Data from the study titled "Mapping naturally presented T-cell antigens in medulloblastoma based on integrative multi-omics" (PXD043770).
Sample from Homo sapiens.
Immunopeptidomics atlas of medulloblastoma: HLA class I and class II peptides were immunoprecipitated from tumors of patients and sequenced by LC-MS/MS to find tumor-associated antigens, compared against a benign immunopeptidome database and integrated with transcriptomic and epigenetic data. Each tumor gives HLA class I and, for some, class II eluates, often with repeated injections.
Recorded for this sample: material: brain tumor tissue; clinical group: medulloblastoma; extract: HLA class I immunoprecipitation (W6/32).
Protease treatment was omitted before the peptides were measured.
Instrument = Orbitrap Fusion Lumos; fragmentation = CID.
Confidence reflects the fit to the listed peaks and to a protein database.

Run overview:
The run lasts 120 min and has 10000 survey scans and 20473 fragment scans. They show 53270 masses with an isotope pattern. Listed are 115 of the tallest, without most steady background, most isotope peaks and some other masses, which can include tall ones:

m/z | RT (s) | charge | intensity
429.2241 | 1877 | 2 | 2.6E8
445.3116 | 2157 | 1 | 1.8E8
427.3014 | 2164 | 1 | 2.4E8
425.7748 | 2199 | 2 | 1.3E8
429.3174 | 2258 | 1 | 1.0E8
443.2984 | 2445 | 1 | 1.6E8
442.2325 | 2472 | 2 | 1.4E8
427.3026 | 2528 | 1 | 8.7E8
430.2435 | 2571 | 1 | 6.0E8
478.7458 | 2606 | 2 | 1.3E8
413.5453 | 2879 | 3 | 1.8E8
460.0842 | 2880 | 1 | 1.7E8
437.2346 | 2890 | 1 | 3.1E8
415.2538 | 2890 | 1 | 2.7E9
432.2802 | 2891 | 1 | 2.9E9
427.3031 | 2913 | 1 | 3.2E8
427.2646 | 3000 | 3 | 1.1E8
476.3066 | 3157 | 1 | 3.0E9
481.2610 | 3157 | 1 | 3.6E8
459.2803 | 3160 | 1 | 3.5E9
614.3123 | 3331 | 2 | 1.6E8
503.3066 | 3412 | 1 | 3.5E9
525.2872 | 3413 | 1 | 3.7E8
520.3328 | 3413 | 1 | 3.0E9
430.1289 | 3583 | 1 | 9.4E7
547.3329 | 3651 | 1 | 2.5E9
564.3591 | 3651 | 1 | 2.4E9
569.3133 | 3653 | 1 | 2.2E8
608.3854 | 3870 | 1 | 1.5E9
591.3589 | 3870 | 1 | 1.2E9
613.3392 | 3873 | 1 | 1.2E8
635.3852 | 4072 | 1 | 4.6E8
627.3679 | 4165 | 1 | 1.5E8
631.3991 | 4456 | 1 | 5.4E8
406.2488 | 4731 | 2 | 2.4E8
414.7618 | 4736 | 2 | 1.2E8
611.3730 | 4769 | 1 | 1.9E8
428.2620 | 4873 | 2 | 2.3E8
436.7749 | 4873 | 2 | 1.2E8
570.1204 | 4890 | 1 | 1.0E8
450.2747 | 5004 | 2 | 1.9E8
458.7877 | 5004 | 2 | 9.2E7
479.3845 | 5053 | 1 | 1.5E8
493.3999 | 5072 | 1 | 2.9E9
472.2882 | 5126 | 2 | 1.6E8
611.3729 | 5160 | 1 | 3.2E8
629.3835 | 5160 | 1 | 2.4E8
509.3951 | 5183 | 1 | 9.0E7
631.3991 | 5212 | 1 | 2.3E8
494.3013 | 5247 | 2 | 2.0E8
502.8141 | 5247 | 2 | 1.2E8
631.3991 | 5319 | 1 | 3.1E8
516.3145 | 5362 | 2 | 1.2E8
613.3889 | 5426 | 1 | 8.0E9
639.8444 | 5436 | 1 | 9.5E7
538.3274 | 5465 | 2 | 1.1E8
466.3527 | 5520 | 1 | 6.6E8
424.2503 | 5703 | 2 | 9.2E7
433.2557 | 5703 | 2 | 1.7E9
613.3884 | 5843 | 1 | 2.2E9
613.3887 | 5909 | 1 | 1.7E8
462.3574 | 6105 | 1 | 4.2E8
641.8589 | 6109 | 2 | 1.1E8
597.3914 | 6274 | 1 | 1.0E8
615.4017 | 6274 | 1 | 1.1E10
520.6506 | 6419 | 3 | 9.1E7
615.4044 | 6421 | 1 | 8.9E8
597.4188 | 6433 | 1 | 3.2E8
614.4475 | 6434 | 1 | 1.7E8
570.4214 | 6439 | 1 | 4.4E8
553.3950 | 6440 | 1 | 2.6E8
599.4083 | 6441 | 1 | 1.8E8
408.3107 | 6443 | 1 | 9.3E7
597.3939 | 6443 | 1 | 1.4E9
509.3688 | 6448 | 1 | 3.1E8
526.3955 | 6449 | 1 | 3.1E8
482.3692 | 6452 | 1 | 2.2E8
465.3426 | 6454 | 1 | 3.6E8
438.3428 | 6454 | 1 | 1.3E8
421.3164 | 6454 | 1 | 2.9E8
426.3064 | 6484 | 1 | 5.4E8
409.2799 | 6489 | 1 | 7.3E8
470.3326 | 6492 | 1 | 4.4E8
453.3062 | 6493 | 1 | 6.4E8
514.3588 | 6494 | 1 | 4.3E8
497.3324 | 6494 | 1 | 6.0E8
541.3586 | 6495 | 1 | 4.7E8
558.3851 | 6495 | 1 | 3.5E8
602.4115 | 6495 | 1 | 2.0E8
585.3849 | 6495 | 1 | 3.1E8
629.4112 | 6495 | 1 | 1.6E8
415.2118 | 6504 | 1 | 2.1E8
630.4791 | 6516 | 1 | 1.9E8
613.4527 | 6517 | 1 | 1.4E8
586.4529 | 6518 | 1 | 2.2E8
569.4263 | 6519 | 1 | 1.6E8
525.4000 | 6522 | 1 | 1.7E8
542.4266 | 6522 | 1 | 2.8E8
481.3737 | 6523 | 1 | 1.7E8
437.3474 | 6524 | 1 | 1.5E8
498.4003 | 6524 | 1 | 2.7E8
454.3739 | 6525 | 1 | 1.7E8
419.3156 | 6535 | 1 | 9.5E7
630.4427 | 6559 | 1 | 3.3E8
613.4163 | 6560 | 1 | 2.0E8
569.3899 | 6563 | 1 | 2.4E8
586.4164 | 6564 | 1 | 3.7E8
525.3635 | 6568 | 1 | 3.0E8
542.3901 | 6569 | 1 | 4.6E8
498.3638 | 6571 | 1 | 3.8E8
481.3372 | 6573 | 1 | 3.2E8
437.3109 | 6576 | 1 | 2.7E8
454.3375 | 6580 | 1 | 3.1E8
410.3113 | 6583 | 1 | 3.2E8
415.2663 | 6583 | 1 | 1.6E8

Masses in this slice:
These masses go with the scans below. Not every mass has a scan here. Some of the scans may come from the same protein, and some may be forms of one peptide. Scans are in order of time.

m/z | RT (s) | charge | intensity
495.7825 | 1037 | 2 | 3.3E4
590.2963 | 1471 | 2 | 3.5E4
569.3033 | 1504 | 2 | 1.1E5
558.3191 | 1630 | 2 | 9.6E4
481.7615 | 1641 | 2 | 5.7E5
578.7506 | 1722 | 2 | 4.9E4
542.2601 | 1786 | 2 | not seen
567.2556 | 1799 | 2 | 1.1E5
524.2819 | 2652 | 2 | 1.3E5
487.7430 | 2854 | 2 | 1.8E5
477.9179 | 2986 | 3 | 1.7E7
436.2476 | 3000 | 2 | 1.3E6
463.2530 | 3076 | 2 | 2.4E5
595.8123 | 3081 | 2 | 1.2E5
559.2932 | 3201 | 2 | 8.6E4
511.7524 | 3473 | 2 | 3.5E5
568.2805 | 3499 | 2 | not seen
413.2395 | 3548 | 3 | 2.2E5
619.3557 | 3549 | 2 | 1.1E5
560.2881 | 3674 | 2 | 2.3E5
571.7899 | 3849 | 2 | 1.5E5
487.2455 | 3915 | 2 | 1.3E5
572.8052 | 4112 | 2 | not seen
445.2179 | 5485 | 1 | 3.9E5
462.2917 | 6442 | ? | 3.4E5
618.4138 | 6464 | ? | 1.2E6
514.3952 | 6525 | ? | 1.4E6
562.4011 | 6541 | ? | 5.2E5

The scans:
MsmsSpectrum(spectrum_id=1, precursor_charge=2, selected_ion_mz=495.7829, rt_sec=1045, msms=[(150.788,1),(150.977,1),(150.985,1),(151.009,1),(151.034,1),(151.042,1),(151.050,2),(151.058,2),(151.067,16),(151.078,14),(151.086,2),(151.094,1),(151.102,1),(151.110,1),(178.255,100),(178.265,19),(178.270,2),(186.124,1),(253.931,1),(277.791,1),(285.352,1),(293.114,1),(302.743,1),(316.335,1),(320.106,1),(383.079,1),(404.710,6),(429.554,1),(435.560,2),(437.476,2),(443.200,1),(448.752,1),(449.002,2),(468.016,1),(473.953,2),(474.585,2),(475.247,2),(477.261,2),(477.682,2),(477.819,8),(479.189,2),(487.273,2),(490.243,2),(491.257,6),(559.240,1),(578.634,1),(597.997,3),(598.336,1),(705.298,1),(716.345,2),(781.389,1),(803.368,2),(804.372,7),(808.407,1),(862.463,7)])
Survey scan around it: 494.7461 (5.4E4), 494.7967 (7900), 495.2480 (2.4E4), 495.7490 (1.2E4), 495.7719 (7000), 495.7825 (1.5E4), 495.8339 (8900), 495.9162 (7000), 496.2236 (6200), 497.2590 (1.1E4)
Matched peaks: -
Proposed peptide: unidentified

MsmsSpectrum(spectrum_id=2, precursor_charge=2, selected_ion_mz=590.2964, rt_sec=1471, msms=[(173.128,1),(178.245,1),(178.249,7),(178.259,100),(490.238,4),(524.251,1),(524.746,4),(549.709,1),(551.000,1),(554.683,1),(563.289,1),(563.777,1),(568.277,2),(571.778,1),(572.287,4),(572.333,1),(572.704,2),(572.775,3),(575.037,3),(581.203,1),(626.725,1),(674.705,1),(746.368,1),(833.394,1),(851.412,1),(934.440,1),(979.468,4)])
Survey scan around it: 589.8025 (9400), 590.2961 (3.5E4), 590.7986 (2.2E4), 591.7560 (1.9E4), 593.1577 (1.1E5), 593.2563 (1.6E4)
Matched peaks:
- 851.41: y8
- 979.47: y9
- 490.24: y9++
- 746.37: b7
- 833.39: b8
- 934.44: b9
- 524.75: b10++
- 173.13: a2
Proposed peptide: SIQKDSSSTNL
Assignment confidence: 90%
Protein: Cullin-associated NEDD8-dissociated protein 1 (CAND1, Q86VP6)

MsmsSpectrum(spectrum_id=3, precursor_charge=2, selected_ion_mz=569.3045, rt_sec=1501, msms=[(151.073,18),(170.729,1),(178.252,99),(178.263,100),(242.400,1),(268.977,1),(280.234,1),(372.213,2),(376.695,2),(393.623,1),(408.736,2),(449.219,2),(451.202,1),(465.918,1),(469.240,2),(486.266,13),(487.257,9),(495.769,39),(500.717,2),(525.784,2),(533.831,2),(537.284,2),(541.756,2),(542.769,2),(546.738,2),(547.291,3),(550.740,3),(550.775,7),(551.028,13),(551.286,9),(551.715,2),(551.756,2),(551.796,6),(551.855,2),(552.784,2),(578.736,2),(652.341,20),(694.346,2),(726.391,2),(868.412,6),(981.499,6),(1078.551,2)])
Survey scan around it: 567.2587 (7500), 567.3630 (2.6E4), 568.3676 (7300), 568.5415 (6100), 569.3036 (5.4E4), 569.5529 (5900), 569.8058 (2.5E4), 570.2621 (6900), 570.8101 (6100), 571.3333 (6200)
Matched peaks:
- 551.29: y4
- 652.34: y5
- 868.41: y7
- 981.50: y8
- 486.27: b4
- 372.21: b6++
- 469.24: b4-NH3
- 726.39: b6-NH3
Proposed peptide: RLSETRTQF
Assignment confidence: 95%
Protein: Nesprin-1 (SYNE1, Q8NF91)

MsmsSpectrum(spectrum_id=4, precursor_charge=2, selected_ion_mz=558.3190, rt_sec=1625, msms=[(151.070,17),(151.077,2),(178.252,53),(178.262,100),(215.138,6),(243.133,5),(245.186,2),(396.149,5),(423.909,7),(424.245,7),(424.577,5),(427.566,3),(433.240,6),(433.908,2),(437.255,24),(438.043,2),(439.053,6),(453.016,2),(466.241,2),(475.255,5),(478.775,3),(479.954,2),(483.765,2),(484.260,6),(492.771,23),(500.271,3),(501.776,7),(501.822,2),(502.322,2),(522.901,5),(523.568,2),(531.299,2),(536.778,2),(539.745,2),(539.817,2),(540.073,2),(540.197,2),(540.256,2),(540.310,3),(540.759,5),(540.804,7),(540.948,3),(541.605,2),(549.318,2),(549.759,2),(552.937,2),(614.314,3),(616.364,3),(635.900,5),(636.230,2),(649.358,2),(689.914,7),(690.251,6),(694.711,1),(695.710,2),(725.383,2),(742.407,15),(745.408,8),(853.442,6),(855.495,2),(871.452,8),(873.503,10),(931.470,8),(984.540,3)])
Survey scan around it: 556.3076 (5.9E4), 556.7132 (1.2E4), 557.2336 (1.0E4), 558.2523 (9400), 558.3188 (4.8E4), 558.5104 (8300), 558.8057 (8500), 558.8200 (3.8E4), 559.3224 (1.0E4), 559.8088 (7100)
Matched peaks:
- 245.19: y2
- 502.32: y4
- 616.36: y5
- 745.41: y6
- 873.50: y7
- 437.26: y7++
- 501.78: y8++
- 243.13: b2
- 500.27: b4
- 614.31: b5
- 742.41: b6
- 871.45: b7
- 984.54: b8
- 492.77: b8++
- 855.50: y7-H2O
- 725.38: b6-NH3
- 853.44: b7-H2O
- 483.77: b8-H2O++
- 484.26: b8-NH3++
- 215.14: a2
- 549.32: precursor-H2O++
Proposed peptide: LEKENKELL
Assignment confidence: 99%
Protein: Nestin (NES, P48681)

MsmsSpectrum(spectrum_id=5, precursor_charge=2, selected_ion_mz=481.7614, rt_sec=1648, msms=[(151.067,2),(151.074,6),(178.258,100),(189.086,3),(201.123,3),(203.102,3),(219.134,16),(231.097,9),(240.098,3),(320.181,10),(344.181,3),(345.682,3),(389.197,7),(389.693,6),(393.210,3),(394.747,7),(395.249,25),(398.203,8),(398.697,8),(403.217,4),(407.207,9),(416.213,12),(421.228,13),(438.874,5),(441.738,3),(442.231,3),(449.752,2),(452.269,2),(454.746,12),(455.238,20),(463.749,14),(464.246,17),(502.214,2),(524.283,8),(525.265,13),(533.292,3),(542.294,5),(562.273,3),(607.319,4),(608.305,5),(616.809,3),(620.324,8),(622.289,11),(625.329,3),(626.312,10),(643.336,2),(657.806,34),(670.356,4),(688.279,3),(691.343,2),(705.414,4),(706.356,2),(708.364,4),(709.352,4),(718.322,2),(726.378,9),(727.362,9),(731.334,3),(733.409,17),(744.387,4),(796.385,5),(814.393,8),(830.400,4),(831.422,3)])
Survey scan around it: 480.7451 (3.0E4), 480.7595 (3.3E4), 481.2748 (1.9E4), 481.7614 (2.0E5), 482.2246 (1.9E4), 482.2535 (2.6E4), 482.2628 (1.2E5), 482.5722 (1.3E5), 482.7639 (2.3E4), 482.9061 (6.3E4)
Matched peaks:
- 219.13: y2
- 320.18: y3
- 421.23: y4
- 705.41: y7
- 542.29: b5
- 643.34: b6
- 744.39: b7
- 831.42: b8
- 416.21: b8++
- 201.12: y2-H2O
- 403.22: y4-H2O
- 240.10: b2-H2O
- 524.28: b5-H2O
- 525.27: b5-NH3
- 625.33: b6-H2O
- 626.31: b6-NH3
- 726.38: b7-H2O
- 727.36: b7-NH3
- 814.39: b8-NH3
- 407.21: b8-H2O++
Proposed peptide: QEKGVTTSL
Assignment confidence: 99%
Protein: Rho GTPase-activating protein 29 (ARHGAP29, Q52LW3)

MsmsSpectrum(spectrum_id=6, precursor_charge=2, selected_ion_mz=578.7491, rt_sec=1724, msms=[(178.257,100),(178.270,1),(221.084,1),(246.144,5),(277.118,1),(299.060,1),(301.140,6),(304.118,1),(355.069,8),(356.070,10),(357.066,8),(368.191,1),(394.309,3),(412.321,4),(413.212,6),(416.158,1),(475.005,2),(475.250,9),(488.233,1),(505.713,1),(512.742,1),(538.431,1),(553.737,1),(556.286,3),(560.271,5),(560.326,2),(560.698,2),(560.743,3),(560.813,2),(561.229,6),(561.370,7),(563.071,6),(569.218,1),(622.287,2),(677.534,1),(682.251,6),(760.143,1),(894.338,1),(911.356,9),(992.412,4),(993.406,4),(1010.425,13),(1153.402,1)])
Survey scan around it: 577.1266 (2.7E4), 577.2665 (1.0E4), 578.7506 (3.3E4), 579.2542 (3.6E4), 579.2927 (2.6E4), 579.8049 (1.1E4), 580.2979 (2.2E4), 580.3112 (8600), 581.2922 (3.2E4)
Matched peaks:
- 246.14: y2
- 475.25: y4
- 622.29: y5
- 277.12: b2
- 682.25: b6
- 911.36: b8
- 1010.43: b9
- 894.34: b8-NH3
- 992.41: b9-H2O
- 993.41: b9-NH3
Proposed peptide: FESGNM[+15.9949]TQVQ
Assignment confidence: 99%
Protein: Calponin-2 (CNN2, Q99439)

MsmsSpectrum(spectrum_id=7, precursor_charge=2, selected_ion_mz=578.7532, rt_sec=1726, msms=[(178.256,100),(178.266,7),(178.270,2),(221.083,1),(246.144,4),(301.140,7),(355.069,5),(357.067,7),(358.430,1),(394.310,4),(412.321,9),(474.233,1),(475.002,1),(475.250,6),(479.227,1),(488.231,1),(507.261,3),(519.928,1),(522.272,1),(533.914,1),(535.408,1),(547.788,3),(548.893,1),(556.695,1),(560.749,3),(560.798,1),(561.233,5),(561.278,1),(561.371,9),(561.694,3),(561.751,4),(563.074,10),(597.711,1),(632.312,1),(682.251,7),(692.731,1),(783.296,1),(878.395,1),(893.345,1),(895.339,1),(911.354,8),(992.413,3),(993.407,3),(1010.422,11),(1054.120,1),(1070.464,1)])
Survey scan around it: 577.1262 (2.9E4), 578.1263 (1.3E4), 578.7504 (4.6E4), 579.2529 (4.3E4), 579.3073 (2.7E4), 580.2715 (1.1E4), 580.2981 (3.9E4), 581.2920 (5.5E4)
Same precursor as scan 6 and at about the same time. Shared peaks include scan 6's b6, b8, b9, y2 and y4.
Matched peaks:
- 246.14: y2
- 475.25: y4
- 682.25: b6
- 783.30: b7
- 911.35: b8
- 1010.42: b9
- 893.35: b8-H2O
- 992.41: b9-H2O
- 993.41: b9-H2O isotope
Proposed peptide: FESGNM[+15.9949]TQVQ
Assignment confidence: 90%
Protein: Calponin-2 (CNN2, Q99439)

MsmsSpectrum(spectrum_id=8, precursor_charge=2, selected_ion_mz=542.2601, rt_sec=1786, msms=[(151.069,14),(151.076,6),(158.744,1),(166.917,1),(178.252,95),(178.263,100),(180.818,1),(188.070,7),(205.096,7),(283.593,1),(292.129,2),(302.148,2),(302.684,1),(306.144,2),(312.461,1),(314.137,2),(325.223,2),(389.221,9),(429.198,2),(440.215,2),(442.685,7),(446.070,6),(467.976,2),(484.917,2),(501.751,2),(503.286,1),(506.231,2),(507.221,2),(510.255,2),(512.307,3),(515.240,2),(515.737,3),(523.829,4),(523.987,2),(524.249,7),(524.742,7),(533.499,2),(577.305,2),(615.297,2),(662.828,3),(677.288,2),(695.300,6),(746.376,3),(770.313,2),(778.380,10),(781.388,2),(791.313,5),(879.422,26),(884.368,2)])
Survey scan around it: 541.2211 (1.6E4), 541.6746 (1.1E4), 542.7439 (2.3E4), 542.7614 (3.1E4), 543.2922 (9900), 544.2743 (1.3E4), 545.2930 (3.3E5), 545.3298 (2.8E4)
Matched peaks:
- 205.10: y1
- 306.14: y2
- 507.22: y4
- 695.30: y6
- 389.22: b3
- 577.31: b5
- 778.38: b7
- 879.42: b8
- 440.22: b8++
- 677.29: y6-H2O
- 325.22: b3-CH4SO
Proposed peptide: KLM[+15.9949]STSNTW
Assignment confidence: 99%
Protein: Superkiller complex protein 3 (SKIC3, Q6PGP7)

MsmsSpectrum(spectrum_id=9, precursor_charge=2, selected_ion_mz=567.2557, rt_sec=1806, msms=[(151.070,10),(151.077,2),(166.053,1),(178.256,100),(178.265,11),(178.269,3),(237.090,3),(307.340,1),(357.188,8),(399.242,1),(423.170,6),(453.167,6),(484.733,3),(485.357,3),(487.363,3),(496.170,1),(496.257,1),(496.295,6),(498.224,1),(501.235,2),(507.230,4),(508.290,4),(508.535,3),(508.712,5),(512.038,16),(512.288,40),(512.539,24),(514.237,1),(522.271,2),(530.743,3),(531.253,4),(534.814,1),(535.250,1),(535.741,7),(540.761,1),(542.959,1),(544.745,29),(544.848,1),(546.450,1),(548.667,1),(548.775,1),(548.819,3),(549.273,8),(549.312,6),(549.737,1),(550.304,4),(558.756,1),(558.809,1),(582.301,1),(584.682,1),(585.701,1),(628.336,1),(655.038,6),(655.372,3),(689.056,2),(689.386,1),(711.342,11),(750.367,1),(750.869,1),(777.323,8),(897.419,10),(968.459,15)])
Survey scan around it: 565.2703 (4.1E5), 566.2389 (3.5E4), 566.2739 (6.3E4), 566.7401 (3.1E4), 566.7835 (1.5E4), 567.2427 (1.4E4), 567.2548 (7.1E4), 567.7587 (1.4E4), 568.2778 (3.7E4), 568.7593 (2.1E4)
Matched peaks:
- 166.05: y1
- 237.09: y2
- 423.17: y3
- 777.32: y6
- 357.19: b3
- 582.30: b5
- 711.34: b6
- 897.42: b7
- 968.46: b8
- 484.73: b8++
Proposed peptide: AERPQEWAM[+15.9949]
Assignment confidence: 95%
Protein: NF-kappa-B inhibitor alpha (NFKBIA, P25963)

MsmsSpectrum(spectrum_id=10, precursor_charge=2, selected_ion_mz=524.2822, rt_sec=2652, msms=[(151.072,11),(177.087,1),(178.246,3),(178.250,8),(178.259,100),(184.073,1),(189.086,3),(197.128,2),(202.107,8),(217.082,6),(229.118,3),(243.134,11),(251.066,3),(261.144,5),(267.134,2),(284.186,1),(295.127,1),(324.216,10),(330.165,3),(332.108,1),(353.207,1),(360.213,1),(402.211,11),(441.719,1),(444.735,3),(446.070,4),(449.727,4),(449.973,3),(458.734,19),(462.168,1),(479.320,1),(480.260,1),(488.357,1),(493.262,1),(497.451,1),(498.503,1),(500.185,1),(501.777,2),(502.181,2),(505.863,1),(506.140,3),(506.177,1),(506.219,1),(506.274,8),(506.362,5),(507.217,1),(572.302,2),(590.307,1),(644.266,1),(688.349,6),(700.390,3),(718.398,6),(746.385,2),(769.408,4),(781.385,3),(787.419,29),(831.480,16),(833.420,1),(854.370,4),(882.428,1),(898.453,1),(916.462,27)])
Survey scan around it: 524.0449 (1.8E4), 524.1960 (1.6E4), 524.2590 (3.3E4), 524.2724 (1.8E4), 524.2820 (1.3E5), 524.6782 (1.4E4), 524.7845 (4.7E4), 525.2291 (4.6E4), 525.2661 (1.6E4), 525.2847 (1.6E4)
Matched peaks:
- 261.14: y2
- 360.21: y3
- 590.31: y5
- 718.40: y6
- 831.48: y7
- 217.08: b2
- 330.17: b3
- 688.35: b6
- 787.42: b7
- 916.46: b8
- 458.73: b8++
- 243.13: y2-H2O
- 700.39: y6-H2O
- 769.41: b7-H2O
- 898.45: b8-H2O
- 449.73: b8-H2O++
- 189.09: a2
Proposed peptide: SELKETVEL
Assignment confidence: 99%
Protein: Golgin subfamily A member 2 (GOLGA2, Q08379)

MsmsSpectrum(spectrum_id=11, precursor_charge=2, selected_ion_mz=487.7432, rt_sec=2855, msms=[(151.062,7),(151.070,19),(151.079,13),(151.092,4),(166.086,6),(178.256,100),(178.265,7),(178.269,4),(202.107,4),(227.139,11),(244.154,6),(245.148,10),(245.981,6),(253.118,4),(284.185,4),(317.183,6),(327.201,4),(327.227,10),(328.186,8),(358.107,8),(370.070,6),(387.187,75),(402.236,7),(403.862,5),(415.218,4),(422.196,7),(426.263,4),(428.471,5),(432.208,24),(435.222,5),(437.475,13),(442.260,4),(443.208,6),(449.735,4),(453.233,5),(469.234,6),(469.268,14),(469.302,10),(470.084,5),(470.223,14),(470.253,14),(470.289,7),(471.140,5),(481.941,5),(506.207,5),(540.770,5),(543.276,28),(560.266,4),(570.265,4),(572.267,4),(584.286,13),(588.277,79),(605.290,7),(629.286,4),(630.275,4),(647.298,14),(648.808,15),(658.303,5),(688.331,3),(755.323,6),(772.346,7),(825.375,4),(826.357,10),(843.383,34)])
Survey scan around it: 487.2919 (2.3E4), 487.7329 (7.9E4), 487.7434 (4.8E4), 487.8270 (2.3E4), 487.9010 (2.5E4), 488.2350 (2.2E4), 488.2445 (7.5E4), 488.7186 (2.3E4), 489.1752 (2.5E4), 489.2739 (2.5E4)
Matched peaks:
- 317.18: y3
- 432.21: y4
- 560.27: y5
- 647.30: y6
- 328.19: b3
- 415.22: b4
- 543.28: b5
- 658.30: b6
- 772.35: b7
- 843.38: b8
- 629.29: y6-H2O
- 630.28: y6-NH3
- 755.32: b7-NH3
- 825.38: b8-H2O
- 826.36: b8-NH3
Proposed peptide: VDISQDNAL
Assignment confidence: 99%
Protein: SH3 domain-binding glutamic acid-rich-like protein 3 (SH3BGRL3, Q9H299)

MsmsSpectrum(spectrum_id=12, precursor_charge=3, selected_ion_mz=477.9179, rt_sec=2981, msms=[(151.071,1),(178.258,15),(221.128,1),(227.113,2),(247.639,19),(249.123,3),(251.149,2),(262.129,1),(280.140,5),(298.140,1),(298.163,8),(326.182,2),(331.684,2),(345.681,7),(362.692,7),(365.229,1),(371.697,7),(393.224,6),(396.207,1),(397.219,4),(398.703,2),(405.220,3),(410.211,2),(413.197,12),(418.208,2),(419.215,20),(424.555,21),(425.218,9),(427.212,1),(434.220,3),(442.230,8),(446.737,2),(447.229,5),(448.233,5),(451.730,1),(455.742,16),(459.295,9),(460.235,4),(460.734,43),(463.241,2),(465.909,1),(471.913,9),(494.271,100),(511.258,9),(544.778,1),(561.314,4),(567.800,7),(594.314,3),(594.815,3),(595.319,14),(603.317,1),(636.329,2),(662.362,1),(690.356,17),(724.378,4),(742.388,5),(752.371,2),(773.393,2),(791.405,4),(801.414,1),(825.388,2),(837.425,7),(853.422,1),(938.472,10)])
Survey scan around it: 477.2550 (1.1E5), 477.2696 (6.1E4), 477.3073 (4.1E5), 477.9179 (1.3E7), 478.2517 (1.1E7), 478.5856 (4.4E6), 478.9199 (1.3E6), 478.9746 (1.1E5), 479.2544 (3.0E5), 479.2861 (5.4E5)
Matched peaks:
- 397.22: y3
- 494.27: y4
- 247.64: y4++
- 742.39: y6
- 371.70: y6++
- 690.36: b6
- 345.68: b6++
- 791.41: b7
- 396.21: b7++
- 938.47: b8
- 724.38: y6-H2O
- 362.69: y6-H2O++
- 773.39: b7-H2O
- 460.73: b8-H2O++
- 662.36: a6
- 471.91: precursor-H2O+++
- 221.13: internal TF-CO
- 249.12: internal TF
Proposed peptide: HNIEPVTFPHQI
Assignment confidence: 90%
Protein: Transcription initiation factor TFIID subunit 3 (TAF3, Q5VWG9)
Another precursor seems to contribute: AAHLPAEFTPAVHA/3 at m/z 477.92, with y2 227.11, b3 280.14, y3 326.18, b4 393.22, b6 561.31, y6 595.32, b8 837.43

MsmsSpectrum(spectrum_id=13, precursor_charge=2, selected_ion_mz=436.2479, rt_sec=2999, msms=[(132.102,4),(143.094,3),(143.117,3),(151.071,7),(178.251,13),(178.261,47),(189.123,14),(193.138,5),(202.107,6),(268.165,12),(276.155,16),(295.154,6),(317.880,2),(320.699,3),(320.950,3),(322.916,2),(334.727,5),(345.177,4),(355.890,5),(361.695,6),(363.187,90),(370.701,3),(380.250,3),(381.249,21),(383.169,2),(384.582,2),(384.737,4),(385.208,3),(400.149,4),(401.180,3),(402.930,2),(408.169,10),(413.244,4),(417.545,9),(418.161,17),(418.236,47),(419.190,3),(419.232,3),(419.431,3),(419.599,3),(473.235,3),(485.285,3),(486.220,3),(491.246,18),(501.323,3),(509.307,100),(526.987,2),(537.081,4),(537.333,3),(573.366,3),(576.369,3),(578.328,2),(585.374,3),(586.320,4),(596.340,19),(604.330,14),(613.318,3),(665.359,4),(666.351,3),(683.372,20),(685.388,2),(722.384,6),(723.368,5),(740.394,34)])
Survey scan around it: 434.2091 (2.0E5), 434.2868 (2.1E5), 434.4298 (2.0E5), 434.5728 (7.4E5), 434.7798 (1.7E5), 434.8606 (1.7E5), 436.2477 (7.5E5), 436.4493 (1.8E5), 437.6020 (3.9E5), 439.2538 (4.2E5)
Matched peaks:
- 132.10: y1
- 189.12: y2
- 276.16: y3
- 363.19: y4
- 491.25: y5
- 604.33: y6
- 268.17: b3
- 381.25: b4
- 509.31: b5
- 596.34: b6
- 683.37: b7
- 740.39: b8
- 345.18: y4-H2O
- 473.24: y5-H2O
- 586.32: y6-H2O
- 685.39: y7-H2O
- 578.33: b6-H2O
- 665.36: b7-H2O
- 666.35: b7-NH3
- 722.38: b8-H2O
- 723.37: b8-NH3
Proposed peptide: PAVLQSSGL
Assignment confidence: 99%
Protein: Immunoglobulin gamma-1 heavy chain (P0DOX5) (or a close relative)

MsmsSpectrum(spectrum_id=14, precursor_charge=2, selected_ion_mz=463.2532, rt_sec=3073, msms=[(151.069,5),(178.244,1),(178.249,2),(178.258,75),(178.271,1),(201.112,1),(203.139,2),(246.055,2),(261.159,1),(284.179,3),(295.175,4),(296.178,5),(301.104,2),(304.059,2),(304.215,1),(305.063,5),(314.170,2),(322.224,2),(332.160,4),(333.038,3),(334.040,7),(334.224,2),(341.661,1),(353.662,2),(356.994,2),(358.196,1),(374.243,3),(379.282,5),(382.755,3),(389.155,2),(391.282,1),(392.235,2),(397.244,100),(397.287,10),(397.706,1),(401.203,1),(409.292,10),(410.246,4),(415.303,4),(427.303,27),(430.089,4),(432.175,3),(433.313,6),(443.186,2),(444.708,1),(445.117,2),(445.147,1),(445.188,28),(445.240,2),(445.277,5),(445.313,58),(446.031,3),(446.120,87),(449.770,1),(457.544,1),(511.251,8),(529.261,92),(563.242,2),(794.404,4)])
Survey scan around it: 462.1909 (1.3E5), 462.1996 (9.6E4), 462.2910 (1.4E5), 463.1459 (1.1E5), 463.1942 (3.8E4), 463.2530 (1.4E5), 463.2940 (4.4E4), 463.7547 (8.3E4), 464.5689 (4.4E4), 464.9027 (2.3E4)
Matched peaks:
- 203.14: y2
- 397.24: y4
- 314.17: b3
- 401.20: b4
- 529.26: b5
- 794.40: b8
- 511.25: b5-H2O
Proposed peptide: AEISQPPAL
Assignment confidence: 99%
Protein: Ribosome quality control complex subunit TCF25 (TCF25, Q9BQ70)

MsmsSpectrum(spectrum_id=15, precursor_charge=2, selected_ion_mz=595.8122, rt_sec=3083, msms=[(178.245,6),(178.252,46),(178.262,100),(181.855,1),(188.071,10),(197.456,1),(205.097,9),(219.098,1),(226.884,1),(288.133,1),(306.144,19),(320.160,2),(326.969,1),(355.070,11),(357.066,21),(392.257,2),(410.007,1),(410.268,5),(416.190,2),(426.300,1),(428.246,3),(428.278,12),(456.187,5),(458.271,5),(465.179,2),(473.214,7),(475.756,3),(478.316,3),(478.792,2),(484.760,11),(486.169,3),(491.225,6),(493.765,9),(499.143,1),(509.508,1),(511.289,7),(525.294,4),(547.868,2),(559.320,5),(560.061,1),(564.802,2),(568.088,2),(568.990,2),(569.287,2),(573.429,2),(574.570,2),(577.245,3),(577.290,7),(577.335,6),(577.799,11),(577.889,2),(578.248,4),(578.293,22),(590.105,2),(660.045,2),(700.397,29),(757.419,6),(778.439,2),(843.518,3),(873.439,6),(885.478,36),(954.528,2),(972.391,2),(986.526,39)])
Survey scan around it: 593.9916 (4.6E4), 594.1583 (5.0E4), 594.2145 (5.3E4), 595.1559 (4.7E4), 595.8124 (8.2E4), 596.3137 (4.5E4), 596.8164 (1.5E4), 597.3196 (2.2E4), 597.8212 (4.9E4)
Matched peaks:
- 205.10: y1
- 306.14: y2
- 491.23: y4
- 458.27: b4
- 700.40: b6
- 757.42: b7
- 885.48: b8
- 986.53: b9
- 493.77: b9++
- 288.13: y2-H2O
- 416.19: y3-H2O
- 473.21: y4-H2O
- 484.76: b9-H2O++
Proposed peptide: STLRELGQTW
Assignment confidence: 99%
Protein: Nesprin-1 (SYNE1, Q8NF91)

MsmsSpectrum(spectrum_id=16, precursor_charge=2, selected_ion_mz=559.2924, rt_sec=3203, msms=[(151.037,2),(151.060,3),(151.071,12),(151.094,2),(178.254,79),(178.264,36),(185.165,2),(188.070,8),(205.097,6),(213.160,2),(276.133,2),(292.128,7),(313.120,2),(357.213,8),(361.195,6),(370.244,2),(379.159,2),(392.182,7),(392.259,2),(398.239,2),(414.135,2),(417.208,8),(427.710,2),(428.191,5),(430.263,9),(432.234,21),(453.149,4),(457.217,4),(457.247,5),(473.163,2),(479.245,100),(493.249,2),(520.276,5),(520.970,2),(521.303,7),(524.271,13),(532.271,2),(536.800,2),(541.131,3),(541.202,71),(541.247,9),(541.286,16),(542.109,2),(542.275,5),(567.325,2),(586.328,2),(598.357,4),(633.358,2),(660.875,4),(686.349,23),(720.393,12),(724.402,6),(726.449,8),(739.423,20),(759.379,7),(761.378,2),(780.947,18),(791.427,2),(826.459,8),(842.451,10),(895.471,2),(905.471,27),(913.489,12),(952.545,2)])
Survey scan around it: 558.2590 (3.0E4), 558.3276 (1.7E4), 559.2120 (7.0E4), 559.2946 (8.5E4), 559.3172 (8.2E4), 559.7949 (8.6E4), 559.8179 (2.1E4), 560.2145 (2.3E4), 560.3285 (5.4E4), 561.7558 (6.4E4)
Matched peaks:
- 205.10: y1
- 292.13: y2
- 379.16: y3
- 686.35: y6
- 842.45: y7
- 276.13: b2
- 432.23: b3
- 739.42: b6
- 826.46: b7
- 913.49: b8
- 457.25: b8++
- 895.47: b8-H2O
Proposed peptide: FQRPPISSW
Assignment confidence: 99%
Protein: Zinc finger protein 589 (ZNF589, Q86UQ0)
Another precursor seems to contribute: LVGGASLKPEF/2 at m/z 559.32, with b2 213.16, y3 392.18, b5 398.24, y4 520.28, b7 598.36, y5 633.36, y6 720.39, b8 726.45, y7 791.43, y9 905.47, b10 952.55

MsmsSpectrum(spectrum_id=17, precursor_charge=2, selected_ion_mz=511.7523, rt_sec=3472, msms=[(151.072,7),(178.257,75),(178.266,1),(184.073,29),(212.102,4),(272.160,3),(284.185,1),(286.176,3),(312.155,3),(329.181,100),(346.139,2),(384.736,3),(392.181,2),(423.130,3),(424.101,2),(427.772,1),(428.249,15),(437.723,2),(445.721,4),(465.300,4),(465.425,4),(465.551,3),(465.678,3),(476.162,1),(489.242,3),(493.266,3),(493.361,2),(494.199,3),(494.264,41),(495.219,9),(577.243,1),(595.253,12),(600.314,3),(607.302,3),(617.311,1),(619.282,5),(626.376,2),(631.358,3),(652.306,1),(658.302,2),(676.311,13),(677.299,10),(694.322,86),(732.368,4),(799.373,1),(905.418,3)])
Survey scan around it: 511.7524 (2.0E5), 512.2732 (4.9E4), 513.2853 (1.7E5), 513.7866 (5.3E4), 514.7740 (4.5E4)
Matched peaks:
- 329.18: y3
- 428.25: y4
- 595.25: b5
- 694.32: b6
- 905.42: b8
- 312.16: y3-NH3
- 577.24: b5-H2O
- 676.31: b6-H2O
- 677.30: b6-NH3
- 212.10: internal PN
Proposed peptide: FMTTNVPNV
Assignment confidence: 90%
Protein: Alpha-adducin (ADD1, P35611)

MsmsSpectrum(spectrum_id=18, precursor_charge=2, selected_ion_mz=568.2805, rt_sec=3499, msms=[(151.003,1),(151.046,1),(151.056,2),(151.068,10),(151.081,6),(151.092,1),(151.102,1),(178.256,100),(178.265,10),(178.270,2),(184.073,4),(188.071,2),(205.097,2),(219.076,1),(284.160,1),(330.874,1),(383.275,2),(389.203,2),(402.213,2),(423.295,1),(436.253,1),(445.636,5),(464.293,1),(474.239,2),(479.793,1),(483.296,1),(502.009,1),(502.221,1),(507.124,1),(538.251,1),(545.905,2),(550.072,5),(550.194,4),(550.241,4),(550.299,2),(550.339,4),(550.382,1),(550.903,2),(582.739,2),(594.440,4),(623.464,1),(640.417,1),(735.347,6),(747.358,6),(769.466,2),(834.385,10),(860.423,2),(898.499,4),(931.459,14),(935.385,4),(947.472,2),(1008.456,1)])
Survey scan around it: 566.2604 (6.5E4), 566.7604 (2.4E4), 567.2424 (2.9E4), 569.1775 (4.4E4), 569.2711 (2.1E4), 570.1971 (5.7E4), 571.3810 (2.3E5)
Matched peaks:
- 205.10: y1
- 747.36: y5
- 834.39: y6
- 947.47: y7
- 474.24: y7++
- 389.20: b4
- 860.42: b7
- 931.46: b8
- 284.16: b3-H2O
Proposed peptide: STLSWREAW
Assignment confidence: 99%
Protein: C-type mannose receptor 2 (MRC2, Q9UBG0)

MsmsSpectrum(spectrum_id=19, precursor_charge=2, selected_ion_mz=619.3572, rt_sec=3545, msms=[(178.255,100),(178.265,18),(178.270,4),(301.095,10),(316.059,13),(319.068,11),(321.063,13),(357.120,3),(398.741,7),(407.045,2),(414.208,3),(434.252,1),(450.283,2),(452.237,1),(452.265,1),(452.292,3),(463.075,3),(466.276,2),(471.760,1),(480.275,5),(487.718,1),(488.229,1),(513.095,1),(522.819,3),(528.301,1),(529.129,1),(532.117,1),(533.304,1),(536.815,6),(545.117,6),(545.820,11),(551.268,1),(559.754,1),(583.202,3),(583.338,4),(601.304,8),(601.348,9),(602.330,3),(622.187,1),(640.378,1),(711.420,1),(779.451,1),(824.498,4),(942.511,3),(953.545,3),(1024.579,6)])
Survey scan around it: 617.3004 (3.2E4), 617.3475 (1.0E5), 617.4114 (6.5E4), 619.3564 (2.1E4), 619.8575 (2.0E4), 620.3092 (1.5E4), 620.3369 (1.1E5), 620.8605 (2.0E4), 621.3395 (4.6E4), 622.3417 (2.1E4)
Matched peaks:
- 711.42: y5
- 824.50: y6
- 953.55: y7
- 1024.58: y8
- 414.21: b4
- 640.38: b6
- 398.74: b7++
- 480.28: b8++
- 536.82: b9++
- 779.45: b7-NH3
- 942.51: b8-NH3
- 471.76: b8-NH3++
- 528.30: b9-NH3++
Proposed peptide: GRAEIIRYIF
Assignment confidence: 90%
Protein: Hematopoietic prostaglandin D synthase (HPGDS, O60760)

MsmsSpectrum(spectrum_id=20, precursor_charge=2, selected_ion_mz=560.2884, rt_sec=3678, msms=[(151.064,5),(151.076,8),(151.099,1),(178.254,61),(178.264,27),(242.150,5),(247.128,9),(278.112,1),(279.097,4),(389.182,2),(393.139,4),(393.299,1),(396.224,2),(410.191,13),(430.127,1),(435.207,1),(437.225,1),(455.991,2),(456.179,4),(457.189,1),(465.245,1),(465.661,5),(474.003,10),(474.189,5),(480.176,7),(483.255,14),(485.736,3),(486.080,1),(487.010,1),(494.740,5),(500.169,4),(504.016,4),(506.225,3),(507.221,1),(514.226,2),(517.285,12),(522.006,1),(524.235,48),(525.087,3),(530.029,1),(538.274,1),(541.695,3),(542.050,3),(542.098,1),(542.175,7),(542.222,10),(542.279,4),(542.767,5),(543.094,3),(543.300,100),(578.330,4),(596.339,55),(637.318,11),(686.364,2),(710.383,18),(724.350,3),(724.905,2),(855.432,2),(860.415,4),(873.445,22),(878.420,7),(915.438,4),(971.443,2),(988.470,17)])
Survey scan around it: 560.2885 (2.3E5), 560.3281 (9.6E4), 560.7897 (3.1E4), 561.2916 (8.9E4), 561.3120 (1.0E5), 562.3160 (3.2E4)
Matched peaks:
- 247.13: y2
- 410.19: y3
- 524.24: y4
- 637.32: y5
- 724.35: y6
- 878.42: y8
- 242.15: b2
- 396.22: b4
- 483.26: b5
- 596.34: b6
- 710.38: b7
- 873.45: b8
- 988.47: b9
- 506.23: y4-H2O
- 860.42: y8-H2O
- 465.25: b5-H2O
- 578.33: b6-H2O
- 855.43: b8-H2O
- 971.44: b9-NH3
- 278.11: internal NY
- 279.10: internal YD
- 393.14: internal NYD
Proposed peptide: IQPGSINYDL
Assignment confidence: 99%
Protein: Plastin-2 (LCP1, P13796)

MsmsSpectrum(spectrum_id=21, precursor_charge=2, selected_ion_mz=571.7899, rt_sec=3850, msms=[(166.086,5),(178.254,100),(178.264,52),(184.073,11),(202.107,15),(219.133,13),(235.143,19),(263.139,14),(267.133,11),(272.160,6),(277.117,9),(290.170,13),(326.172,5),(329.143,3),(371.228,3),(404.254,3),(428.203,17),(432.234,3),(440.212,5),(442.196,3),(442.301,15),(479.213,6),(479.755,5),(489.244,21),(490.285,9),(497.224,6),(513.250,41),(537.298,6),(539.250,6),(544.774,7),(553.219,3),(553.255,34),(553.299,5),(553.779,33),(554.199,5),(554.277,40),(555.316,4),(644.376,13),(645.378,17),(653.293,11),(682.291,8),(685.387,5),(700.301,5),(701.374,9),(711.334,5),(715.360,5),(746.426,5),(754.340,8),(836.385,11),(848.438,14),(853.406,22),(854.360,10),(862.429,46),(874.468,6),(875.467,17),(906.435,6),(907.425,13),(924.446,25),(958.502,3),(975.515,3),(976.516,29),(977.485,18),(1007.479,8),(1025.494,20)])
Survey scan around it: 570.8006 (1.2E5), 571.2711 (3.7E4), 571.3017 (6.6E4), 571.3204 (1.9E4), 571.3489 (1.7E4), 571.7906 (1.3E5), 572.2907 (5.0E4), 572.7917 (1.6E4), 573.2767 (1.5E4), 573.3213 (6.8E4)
Matched peaks:
- 219.13: y2
- 290.17: y3
- 490.29: y5
- 263.14: b2
- 539.25: b4
- 653.29: b5
- 754.34: b6
- 853.41: b7
- 924.45: b8
- 1025.49: b9
- 272.16: y3-H2O
- 371.23: y4-H2O
- 715.36: y7-H2O
- 862.43: y8-H2O
- 836.39: b7-NH3
- 906.44: b8-H2O
- 907.43: b8-NH3
- 1007.48: b9-H2O
- 235.14: a2
Proposed peptide: YVFENTVATV
Assignment confidence: 99%
Protein: Alanine--tRNA ligase, cytoplasmic (AARS1, P49588)

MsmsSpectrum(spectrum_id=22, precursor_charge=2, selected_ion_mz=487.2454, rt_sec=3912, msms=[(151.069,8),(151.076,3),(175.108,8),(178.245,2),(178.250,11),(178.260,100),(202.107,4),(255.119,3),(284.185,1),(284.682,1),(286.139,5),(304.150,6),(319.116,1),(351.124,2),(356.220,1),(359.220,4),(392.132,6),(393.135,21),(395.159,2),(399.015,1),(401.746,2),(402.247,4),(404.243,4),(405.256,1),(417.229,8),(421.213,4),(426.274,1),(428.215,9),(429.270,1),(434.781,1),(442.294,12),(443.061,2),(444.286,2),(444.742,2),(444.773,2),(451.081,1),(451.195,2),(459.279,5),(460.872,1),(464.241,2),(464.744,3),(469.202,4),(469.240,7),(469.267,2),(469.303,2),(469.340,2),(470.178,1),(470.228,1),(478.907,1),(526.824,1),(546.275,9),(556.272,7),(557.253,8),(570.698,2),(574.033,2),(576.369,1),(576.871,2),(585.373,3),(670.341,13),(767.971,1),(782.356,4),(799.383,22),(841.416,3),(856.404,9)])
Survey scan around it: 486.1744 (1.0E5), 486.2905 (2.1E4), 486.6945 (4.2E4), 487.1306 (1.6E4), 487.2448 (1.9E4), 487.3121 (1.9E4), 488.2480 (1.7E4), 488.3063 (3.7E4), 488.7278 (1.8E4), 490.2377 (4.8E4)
Matched peaks:
- 175.11: y2
- 304.15: y3
- 417.23: y4
- 546.28: y5
- 428.22: b4
- 557.25: b5
- 670.34: b6
- 799.38: b7
- 856.40: b8
- 286.14: y3-H2O
- 782.36: b7-NH3
Proposed peptide: NLAEELEGV
Assignment confidence: 99%
Protein: Nestin (NES, P48681)

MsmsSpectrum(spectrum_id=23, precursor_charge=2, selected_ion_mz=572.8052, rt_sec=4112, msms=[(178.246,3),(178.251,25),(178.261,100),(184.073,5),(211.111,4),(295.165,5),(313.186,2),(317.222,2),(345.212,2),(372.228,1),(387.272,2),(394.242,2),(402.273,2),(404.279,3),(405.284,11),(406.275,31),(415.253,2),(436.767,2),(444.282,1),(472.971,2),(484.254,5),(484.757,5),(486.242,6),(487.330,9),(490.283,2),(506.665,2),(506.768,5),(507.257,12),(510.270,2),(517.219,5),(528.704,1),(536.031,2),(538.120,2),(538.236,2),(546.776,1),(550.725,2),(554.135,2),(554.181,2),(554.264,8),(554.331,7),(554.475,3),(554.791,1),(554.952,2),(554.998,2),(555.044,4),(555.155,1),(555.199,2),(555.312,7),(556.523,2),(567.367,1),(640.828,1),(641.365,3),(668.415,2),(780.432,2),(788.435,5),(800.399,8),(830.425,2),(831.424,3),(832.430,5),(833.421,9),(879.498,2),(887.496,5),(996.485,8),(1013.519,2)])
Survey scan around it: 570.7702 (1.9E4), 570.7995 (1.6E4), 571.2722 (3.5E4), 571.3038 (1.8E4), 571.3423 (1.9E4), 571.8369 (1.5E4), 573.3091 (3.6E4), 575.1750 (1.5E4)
Matched peaks:
- 345.21: y3
- 444.28: y4
- 831.42: y7
- 800.40: b7
- 1013.52: b9
- 555.31: y5-NH3
- 996.49: b9-NH3
Proposed peptide: AELMQQVNVL
Assignment confidence: 90%
Not ruled out: QEVFKAFYL (5%)
Protein: Microtubule-associated protein RP/EB family member 1 (MAPRE1, Q15691)

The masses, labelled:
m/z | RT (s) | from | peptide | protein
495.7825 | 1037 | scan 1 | unknown | -
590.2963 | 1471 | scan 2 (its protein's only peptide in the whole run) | SIQKDSSSTNL | CAND1 (rests on one peptide)
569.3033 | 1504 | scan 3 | RLSETRTQF | SYNE1
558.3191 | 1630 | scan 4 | LEKENKELL | NES
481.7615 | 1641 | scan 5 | QEKGVTTSL | ARHGAP29
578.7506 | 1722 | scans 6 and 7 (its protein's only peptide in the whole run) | FESGNM[+15.9949]TQVQ | CNN2 (rests on one peptide)
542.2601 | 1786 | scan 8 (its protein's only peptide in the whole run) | KLM[+15.9949]STSNTW | SKIC3 (rests on one peptide)
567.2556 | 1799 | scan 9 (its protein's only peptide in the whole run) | AERPQEWAM[+15.9949] | NFKBIA (rests on one peptide)
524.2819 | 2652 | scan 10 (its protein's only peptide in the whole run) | SELKETVEL | GOLGA2 (rests on one peptide)
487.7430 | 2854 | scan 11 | VDISQDNAL | SH3BGRL3
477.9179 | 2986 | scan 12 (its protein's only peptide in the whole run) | HNIEPVTFPHQI | TAF3 (rests on one peptide)
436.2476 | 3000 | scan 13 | PAVLQSSGL | Immunoglobulin gamma-1 heavy chain (P0DOX5) (or a close relative)
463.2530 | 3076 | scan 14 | AEISQPPAL | TCF25
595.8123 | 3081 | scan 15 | STLRELGQTW | SYNE1
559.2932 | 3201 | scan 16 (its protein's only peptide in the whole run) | FQRPPISSW | ZNF589 (rests on one peptide)
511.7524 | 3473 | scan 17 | FMTTNVPNV | ADD1
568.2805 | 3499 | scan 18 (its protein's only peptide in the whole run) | STLSWREAW | MRC2 (rests on one peptide)
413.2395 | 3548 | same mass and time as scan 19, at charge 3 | GRAEIIRYIF | HPGDS
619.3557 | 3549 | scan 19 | GRAEIIRYIF | HPGDS
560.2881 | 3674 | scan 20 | IQPGSINYDL | LCP1
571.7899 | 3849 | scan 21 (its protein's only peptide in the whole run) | YVFENTVATV | AARS1 (rests on one peptide)
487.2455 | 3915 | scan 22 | NLAEELEGV | NES
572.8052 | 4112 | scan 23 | AELMQQVNVL | MAPRE1
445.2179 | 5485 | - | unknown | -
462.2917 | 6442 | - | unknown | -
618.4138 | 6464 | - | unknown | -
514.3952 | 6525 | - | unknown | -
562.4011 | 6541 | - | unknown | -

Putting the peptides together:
- Scans 3 and 15: 2 peptides of Nesprin-1 (SYNE1, Q8NF91). These scans cover residues 3585-3593 and 7102-7111 of its 8797 residues.
- Scans 4 and 22: 2 peptides of Nestin (NES, P48681). These scans cover residues 83-91 and 589-597 of its 1621 residues.